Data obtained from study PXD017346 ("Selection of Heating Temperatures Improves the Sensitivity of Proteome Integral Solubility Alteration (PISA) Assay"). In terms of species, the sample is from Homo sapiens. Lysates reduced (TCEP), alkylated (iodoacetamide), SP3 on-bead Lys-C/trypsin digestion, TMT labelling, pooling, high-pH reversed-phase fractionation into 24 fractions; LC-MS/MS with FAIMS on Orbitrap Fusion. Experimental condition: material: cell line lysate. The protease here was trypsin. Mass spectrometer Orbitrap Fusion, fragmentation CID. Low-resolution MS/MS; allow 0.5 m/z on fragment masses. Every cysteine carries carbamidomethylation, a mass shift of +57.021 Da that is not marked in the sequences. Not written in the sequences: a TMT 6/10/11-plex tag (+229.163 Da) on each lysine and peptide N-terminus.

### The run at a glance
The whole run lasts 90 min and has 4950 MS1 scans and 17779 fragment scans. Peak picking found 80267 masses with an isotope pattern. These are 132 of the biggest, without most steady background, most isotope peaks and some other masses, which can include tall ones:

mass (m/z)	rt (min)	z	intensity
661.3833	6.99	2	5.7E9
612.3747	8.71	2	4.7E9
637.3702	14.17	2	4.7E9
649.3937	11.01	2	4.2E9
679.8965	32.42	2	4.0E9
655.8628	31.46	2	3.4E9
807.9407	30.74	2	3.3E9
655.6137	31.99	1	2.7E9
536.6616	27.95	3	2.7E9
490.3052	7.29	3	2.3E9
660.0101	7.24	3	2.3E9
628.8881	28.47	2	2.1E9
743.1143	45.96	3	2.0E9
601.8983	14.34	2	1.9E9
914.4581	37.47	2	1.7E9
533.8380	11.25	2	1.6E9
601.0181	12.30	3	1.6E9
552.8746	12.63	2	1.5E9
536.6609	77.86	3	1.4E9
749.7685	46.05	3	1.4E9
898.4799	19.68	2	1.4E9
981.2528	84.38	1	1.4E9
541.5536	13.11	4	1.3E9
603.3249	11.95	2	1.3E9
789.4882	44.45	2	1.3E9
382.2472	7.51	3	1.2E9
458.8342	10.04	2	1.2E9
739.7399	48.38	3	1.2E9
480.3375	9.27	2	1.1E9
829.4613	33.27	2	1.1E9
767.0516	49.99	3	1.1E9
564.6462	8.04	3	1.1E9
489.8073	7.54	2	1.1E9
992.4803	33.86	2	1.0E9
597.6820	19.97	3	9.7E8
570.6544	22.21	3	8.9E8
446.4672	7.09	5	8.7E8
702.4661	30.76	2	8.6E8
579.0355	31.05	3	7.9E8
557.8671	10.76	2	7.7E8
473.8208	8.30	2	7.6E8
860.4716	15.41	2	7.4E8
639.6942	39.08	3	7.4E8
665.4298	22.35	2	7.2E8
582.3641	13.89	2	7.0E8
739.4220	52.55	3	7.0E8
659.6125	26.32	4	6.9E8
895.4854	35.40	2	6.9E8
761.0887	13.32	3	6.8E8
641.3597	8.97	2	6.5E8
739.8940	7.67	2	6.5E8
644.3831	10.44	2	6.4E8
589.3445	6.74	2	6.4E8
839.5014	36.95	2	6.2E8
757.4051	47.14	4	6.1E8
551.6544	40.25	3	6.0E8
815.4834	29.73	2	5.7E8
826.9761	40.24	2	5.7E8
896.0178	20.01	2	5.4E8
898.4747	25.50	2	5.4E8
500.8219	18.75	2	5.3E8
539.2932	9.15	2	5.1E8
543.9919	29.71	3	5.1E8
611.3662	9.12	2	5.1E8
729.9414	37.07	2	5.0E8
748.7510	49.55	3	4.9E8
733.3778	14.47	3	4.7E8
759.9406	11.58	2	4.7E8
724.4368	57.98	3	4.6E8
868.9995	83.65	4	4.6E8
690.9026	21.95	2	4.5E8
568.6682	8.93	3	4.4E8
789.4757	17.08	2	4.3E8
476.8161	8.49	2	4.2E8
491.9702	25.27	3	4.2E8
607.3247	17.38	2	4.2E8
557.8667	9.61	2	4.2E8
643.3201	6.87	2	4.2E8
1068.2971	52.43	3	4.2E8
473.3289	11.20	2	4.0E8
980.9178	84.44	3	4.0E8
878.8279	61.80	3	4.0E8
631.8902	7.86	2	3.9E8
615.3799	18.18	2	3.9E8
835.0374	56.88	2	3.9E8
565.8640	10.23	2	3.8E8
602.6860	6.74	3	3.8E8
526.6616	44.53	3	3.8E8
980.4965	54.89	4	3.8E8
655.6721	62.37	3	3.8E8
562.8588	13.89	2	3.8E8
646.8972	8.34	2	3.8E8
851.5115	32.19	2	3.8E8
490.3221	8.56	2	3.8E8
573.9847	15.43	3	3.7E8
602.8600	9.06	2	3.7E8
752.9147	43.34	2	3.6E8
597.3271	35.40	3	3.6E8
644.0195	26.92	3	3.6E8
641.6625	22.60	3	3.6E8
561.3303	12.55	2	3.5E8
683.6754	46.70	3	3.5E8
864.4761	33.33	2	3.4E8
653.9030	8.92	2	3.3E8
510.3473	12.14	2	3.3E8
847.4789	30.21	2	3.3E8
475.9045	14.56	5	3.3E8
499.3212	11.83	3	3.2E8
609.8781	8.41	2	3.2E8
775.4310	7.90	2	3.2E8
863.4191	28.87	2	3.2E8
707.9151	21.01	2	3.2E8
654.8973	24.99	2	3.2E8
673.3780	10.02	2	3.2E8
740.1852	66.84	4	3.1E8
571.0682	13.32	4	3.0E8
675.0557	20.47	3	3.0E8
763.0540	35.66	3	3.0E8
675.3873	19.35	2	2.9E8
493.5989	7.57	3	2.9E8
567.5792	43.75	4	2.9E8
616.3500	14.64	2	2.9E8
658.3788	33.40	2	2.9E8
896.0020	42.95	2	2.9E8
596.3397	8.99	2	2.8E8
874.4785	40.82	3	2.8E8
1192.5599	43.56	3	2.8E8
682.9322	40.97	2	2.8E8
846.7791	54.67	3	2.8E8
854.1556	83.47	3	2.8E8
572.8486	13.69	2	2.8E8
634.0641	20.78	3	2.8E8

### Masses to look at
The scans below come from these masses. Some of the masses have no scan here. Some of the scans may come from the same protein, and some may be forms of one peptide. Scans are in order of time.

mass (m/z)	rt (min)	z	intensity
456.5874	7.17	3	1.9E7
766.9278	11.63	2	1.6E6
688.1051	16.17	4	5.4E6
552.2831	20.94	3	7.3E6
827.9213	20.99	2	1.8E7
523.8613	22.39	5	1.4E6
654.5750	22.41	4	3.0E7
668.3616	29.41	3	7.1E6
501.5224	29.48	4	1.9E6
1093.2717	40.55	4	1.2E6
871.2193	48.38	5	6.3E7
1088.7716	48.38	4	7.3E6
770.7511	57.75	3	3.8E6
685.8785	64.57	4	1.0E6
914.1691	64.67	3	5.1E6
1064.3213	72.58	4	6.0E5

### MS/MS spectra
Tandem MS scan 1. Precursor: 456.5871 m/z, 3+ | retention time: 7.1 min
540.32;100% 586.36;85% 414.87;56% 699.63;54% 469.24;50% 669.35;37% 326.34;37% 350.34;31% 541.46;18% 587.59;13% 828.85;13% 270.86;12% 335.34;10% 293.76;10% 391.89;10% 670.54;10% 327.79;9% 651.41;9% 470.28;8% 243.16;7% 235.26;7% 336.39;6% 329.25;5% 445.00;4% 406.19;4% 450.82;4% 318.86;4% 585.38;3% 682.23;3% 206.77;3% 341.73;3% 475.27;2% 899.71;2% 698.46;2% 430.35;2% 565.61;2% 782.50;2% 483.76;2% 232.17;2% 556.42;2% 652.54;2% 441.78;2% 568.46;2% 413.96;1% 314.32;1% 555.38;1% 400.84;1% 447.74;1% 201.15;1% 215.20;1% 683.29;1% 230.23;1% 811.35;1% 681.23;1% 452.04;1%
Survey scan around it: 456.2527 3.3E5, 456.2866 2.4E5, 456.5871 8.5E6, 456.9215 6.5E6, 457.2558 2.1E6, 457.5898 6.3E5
Ion assignments: 206.77 = y4++, 235.26 = y5++, 270.86 = y6++, 293.76 = b3++, 326.34 = y7-H2O++, 335.34 = y7++, 350.34 = b4++, 391.89 = y8++, 414.87 = b5++, 469.24 = y5, 470.28 = y5 isotope, 540.32 = y6, 541.46 = y6 isotope, 586.36 = b3, 651.41 = y7-H2O, 652.54 = y7-H2O isotope, 669.35 = y7, 670.54 = y7 isotope, 699.63 = b4, 899.71 = b6
Peptide: VEQIEAGT[Dehydrated]PGR
Conf.: 0.85
Lower-ranked matches: none found

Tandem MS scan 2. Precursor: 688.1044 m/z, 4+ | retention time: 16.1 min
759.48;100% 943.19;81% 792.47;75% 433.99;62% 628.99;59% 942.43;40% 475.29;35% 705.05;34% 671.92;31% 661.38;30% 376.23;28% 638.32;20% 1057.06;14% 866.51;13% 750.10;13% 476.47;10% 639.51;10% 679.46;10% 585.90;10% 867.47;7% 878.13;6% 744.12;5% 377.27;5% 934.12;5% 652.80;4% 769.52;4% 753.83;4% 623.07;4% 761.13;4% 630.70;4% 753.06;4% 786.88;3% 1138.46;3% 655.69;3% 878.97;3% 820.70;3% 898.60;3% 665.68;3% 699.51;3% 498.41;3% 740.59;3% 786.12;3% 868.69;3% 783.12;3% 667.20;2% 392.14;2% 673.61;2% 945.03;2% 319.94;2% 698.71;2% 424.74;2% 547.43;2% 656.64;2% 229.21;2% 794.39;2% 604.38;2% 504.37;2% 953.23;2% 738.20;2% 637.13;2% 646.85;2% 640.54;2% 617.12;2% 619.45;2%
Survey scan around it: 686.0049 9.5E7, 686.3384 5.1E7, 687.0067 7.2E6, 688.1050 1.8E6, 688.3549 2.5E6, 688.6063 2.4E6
Ion assignments: 376.23 = y1, 377.27 = y1 isotope, 433.99 = y5++, 475.29 = y2, 476.47 = y2 isotope, 585.90 = b13+++, 628.99 = b14+++, 638.32 = y3, 639.51 = y3 isotope, 661.38 = b15+++, 705.05 = b16+++, 759.48 = b17+++, 769.52 = y4, 792.47 = b18+++, 820.70 = b12++, 866.51 = y5, 867.47 = y5 isotope, 942.43 = b14++
Peptide: RQAHLCVLASNCDEPMYVK
Conf.: 0.99
Lower-ranked matches: none found

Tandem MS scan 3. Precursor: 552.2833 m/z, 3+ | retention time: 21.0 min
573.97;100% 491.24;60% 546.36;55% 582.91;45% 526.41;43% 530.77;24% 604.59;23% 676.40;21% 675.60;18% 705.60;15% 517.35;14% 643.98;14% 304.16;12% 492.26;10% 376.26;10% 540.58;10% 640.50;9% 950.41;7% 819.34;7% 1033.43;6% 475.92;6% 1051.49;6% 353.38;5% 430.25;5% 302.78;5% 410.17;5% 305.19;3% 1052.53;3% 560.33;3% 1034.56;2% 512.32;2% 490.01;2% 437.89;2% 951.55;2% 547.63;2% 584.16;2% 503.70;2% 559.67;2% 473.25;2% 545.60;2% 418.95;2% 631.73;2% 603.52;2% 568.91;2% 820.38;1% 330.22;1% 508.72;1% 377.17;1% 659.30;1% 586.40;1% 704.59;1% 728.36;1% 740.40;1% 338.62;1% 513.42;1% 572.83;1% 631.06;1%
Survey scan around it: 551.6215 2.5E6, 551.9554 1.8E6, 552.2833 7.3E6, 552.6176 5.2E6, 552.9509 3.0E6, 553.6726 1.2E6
Ion assignments: 302.78 = y3++, 353.38 = y4++, 376.26 = y1, 377.17 = y1 isotope, 475.92 = b5++, 491.24 = y2, 492.26 = y2 isotope, 517.35 = a2 or b6-H2O++, 526.41 = b6++, 546.36 = precursor-H2O+++, 573.97 = b7-H2O++, 582.91 = b7++, 604.59 = y3, 640.50 = b8++, 705.60 = y4, 819.34 = b4, 820.38 = b4 isotope, 950.41 = b5, 951.55 = b5 isotope, 1033.43 = b6-H2O, 1034.56 = b6-H2O isotope, 1051.49 = b6, 1052.53 = b6 isotope
Peptide: WENCMTIDK
Conf.: 0.99
Lower-ranked matches: none found

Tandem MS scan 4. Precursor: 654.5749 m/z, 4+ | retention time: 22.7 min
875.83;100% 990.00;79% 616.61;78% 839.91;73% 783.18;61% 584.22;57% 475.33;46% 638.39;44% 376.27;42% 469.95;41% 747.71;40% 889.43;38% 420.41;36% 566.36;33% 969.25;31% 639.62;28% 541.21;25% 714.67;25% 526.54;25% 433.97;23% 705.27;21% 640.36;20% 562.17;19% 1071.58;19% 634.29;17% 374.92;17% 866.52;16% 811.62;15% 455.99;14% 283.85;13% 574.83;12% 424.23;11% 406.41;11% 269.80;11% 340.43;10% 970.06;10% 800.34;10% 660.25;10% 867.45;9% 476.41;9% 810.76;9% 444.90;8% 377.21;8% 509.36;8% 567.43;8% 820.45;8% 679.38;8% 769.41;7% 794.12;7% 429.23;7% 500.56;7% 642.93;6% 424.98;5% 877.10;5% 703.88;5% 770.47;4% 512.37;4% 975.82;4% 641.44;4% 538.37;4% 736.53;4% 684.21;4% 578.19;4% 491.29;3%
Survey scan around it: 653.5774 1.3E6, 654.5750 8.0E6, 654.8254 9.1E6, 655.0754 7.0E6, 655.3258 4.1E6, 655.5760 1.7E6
Against scan 2, this peptide measures about 134.12 Da lighter. Recurring here: that scan's y1, y2, y3, y4, y5 and y5++. Moved by the same mass, divided by the ion's charge: that scan's b14++ to 875.83 (b13++ here).
Ion assignments: 283.85 = b3++, 340.43 = b4++, 376.27 = y1, 377.21 = y1 isotope, 420.41 = b5++, 429.23 = b2, 433.97 = y5++, 469.95 = b6++, 475.33 = y2, 476.41 = y2 isotope, 509.36 = y6++, 526.54 = b7++, 538.37 = a3, 562.17 = b8++, 566.36 = b3, 567.43 = b3 isotope, 638.39 = y3, 679.38 = b4, 703.88 = y9++, 747.71 = y10++, 769.41 = y4, 770.47 = y4 isotope, 783.18 = y11++, 800.34 = b12++, 866.52 = y5, 867.45 = y5 isotope, 875.83 = b13++, 969.25 = y14++
Peptide: QAHLCVLASNCDEPMYVK and a sodium ion in place of a proton (+21.982 Da), position not fixed by the fragments
Conf.: 0.90
Lower-ranked matches: none found

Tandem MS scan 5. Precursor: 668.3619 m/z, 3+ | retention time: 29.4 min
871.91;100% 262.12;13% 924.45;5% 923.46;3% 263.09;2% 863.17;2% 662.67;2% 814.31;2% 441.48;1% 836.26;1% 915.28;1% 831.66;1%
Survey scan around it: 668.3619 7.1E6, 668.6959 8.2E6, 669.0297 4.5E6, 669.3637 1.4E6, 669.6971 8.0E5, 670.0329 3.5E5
Ion assignments: 262.12 = y2, 871.91 = b14++
Peptide: LMHQAALLGQALQDSR and a sodium ion in place of a proton (+21.982 Da), position not fixed by the fragments
Conf.: 0.40
Lower-ranked matches: none found

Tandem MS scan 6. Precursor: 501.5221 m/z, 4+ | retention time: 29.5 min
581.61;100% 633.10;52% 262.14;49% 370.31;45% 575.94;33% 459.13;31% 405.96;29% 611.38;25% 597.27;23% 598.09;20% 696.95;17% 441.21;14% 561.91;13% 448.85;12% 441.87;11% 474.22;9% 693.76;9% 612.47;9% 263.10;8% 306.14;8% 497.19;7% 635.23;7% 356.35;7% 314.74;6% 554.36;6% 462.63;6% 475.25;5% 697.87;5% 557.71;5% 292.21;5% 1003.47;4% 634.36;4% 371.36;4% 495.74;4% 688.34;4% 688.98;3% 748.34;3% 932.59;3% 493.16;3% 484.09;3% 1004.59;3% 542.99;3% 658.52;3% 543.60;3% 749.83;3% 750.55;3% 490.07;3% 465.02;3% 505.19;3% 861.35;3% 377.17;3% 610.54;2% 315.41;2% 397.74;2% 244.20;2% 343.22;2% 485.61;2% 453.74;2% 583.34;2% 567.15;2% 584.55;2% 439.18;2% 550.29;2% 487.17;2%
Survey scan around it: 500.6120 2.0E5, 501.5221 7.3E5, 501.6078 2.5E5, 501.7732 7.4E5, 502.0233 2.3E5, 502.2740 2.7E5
Ion assignments: no assignments
Peptide: no reliable match

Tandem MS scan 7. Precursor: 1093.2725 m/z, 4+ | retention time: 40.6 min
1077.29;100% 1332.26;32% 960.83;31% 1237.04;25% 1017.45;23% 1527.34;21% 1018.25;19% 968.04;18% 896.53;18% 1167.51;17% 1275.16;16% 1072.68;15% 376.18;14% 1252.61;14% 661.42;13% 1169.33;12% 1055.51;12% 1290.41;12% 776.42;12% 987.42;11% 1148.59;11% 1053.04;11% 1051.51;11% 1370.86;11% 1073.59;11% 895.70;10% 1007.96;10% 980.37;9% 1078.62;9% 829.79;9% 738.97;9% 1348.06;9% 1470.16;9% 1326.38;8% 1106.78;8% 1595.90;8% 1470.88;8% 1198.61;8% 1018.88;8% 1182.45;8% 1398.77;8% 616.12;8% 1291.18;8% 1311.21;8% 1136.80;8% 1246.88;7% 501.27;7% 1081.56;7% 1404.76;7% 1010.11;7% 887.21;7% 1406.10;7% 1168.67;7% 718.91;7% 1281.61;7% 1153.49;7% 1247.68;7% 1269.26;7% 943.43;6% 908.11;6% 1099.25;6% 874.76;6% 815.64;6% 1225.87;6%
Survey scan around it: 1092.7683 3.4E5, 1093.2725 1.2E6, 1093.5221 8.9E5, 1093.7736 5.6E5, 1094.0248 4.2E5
Ion assignments: 376.18 = y1, 501.27 = b2, 616.12 = b3, 661.42 = y4, 738.97 = b11++, 776.42 = y5, 815.64 = y12++, 896.53 = b14++, 960.83 = b15++, 968.04 = y15++, 1017.45 = b7-NH3 or b16++, 1051.51 = y7, 1099.25 = b17++, 1167.51 = b18++, 1198.61 = b29+++, 1237.04 = b30+++, 1246.88 = b20++, 1332.26 = b33+++, 1370.86 = b22++, 1406.10 = b23++, 1470.16 = b24++
Peptide: RDDSN[Deamidated]ESDVVESLDEIYHTGTFAQIHEM[Oxidation]QDLGDK at M+1
Conf.: 0.85
Lower-ranked matches: none found

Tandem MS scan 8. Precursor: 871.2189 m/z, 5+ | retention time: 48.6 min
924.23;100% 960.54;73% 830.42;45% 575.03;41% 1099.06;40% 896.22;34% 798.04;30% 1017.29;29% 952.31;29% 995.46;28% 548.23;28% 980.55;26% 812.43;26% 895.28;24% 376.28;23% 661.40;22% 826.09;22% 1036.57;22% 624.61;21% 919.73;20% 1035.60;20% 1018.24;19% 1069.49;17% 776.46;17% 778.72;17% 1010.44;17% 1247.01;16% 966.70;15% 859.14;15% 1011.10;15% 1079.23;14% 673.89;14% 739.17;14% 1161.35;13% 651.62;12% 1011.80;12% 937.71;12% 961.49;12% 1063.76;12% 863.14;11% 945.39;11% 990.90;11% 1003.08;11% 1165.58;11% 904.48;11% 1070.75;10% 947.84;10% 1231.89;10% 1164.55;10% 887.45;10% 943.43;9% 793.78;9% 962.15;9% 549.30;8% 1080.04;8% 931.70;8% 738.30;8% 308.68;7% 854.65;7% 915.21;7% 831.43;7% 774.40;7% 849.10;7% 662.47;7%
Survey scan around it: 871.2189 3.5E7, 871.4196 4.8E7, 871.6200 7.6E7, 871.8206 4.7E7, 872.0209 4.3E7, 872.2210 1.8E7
Ion assignments: 308.68 = b3++, 376.28 = y1, 548.23 = y3, 549.30 = y3 isotope, 575.03 = b8++, 661.40 = y4, 662.47 = y4 isotope, 673.89 = b10++, 738.30 = b11++, 774.40 = y18+++, 776.46 = y5, 778.72 = b18+++, 896.22 = b14++, 904.48 = y6, 960.54 = b15++, 1003.08 = y24+++, 1035.60 = y7, 1079.23 = y17++, 1164.55 = y8
Peptide: RDDSNESDVVESLDEIYHTGTFAQIHEMQDLGDK
Conf.: 0.99
Lower-ranked matches: none found

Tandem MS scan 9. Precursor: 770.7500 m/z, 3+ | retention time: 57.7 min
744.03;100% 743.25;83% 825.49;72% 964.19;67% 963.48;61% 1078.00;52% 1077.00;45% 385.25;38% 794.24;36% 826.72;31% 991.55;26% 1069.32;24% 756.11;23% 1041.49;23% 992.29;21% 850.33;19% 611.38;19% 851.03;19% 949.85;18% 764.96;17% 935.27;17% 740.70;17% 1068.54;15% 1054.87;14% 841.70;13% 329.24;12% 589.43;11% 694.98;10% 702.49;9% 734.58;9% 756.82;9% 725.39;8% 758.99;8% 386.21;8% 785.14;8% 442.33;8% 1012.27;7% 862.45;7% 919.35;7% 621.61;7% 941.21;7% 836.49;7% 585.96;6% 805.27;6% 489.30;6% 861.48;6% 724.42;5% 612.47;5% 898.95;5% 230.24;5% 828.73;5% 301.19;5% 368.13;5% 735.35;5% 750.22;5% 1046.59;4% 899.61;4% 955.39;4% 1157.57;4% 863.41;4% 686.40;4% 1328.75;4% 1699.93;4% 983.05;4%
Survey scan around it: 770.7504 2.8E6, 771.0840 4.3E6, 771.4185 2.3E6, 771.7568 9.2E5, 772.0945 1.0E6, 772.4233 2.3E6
Ion assignments: 301.19 = a1, 329.24 = b1, 368.13 = y3-NH3, 385.25 = y3, 386.21 = y3 isotope, 442.33 = b2, 589.43 = b3, 611.38 = y5, 612.47 = y5 isotope, 702.49 = b4, 724.42 = y6, 734.58 = b11-H2O++, 743.25 = b11++, 764.96 = precursor-H2O+++, 785.14 = b12-H2O++, 794.24 = b12++, 805.27 = y14++, 825.49 = y7, 841.70 = b13-H2O++, 850.33 = b13++, 861.48 = y15++, 862.45 = b5, 863.41 = b5 isotope, 898.95 = b14++, 935.27 = y16++, 963.48 = b6 or b15++, 991.55 = y17++, 1012.27 = b16++, 1046.59 = y9-NH3, 1068.54 = b17++, 1699.93 = b13
Peptide: VLFICTANVTDTIPEPLR + a sodium ion in place of a proton (+21.982 Da) (site open)
Conf.: 0.90
Lower-ranked matches: none found

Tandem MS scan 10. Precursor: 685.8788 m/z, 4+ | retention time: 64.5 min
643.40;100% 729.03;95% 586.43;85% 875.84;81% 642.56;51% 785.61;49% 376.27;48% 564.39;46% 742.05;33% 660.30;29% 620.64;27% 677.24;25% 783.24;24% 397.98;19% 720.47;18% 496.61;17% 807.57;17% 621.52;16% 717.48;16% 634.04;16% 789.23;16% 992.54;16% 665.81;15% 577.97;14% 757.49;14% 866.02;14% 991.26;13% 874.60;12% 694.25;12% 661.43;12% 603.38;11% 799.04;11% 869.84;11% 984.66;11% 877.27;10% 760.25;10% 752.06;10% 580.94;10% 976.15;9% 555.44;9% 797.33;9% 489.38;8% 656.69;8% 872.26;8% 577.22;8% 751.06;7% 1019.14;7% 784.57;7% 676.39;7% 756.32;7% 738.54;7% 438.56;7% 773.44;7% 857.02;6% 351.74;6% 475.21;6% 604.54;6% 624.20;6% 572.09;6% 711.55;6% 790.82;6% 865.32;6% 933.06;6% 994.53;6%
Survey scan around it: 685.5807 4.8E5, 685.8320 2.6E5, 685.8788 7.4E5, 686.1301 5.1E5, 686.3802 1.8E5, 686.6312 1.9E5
Ion assignments: 376.27 = y1, 489.38 = y2, 564.39 = y8++, 586.43 = b8++ or y3-NH3, 603.38 = y3, 660.30 = y4, 661.43 = y4 isotope, 729.03 = y11++, 742.05 = b11-H2O++, 751.06 = b11++, 757.49 = b4, 773.44 = y5, 785.61 = y12++, 807.57 = b12++, 984.66 = b15++, 992.54 = y16++
Peptide: DLWLDGNQLSELPQEIGNLK
Conf.: 0.99
Lower-ranked matches: none found

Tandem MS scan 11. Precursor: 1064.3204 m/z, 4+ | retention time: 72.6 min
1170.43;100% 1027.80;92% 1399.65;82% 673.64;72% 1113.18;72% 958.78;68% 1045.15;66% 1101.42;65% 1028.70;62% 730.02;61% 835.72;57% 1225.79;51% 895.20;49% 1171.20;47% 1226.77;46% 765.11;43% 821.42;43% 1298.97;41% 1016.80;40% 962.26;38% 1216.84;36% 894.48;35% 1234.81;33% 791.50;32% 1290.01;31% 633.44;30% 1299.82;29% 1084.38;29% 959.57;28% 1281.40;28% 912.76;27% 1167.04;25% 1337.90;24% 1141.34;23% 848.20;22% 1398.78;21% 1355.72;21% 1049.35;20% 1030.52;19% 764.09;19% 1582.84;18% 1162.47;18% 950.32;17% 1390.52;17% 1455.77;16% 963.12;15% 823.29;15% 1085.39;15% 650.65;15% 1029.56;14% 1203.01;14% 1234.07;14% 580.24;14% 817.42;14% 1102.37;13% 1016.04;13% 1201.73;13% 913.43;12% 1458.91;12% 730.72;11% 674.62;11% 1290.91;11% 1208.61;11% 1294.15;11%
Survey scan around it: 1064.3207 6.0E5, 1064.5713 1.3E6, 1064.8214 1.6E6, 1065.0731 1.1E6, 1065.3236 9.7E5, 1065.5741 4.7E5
Ion assignments: 633.44 = y3, 673.64 = b10++, 730.02 = b11++, 791.50 = y11++, 817.42 = b6-H2O or y19-H2O+++, 823.29 = y19+++, 848.20 = y12++, 894.48 = b14++, 912.76 = y13++, 958.78 = b15++, 962.26 = y14++, 1016.04 = b16++, 1084.38 = y16++, 1101.42 = b18++, 1167.04 = b19++, 1170.43 = y18++, 1234.07 = y19++, 1298.97 = y20++, 1398.78 = y22++, 1458.91 = b11
Peptide: LLGHGQPLNWISLEQN[Deamidated]GIMVELPQLTIHQMPCK
Conf.: 0.80
Lower-ranked matches: LLGHGQPLNWISLEQ[Deamidated]NGIMVELPQLTIHQMPCK 0.05
These differ only in where the modification sits.

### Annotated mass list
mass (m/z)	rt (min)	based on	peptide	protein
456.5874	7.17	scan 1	VEQIEAGT[Dehydrated]PGR	TXNRD1
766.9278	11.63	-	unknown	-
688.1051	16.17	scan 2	RQAHLCVLASNCDEPMYVK	RPS12
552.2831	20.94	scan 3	WENCMTIDK	FUCA2
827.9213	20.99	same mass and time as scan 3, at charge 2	WENCMTIDK	FUCA2
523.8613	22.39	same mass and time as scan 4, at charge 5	QAHLCVLASNCDEPMYVK plus a sodium ion in place of a proton (+21.982 Da), site not determined	RPS12
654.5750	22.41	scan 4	QAHLCVLASNCDEPMYVK with a sodium ion in place of a proton (+21.982 Da); the site is not settled	RPS12
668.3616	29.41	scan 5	LMHQAALLGQALQDSR and a sodium ion in place of a proton (+21.982 Da), position not fixed by the fragments (only a guess)	TXNRD1, if the peptide is right
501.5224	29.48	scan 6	unknown	-
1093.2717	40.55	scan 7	RDDSN[Deamidated]ESDVVESLDEIYHTGTFAQIHEM[Oxidation]QDLGDK at M+1	LONP1
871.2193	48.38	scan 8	RDDSNESDVVESLDEIYHTGTFAQIHEMQDLGDK	LONP1
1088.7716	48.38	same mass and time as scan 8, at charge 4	RDDSNESDVVESLDEIYHTGTFAQIHEMQDLGDK	LONP1
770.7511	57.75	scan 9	VLFICTANVTDTIPEPLR and a sodium ion in place of a proton (+21.982 Da), position not fixed by the fragments	LONP1
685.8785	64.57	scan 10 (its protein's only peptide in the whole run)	DLWLDGNQLSELPQEIGNLK	LRRC1 (rests on one peptide)
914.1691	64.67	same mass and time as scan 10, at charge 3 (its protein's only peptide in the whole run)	DLWLDGNQLSELPQEIGNLK	LRRC1 (rests on one peptide)
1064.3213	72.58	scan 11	LLGHGQPLNWISLEQN[Deamidated]GIMVELPQLTIHQMPCK (site uncertain)	FUCA2

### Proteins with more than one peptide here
- Scans 2 and 4: 2 peptides of Small ribosomal subunit protein eS12 (RPS12, P25398). These scans cover residues 45-63 of its 132 residues.
- Scans 3 and 11: 2 peptides of Plasma alpha-L-fucosidase (FUCA2, Q9BTY2). These scans cover residues 291-299 and 424-456 of its 467 residues.
- Scans 7, 8 and 9: 2 peptides of Lon protease homolog, mitochondrial (LONP1, P36776). These scans cover residues 170-203 and 633-650 of its 959 residues.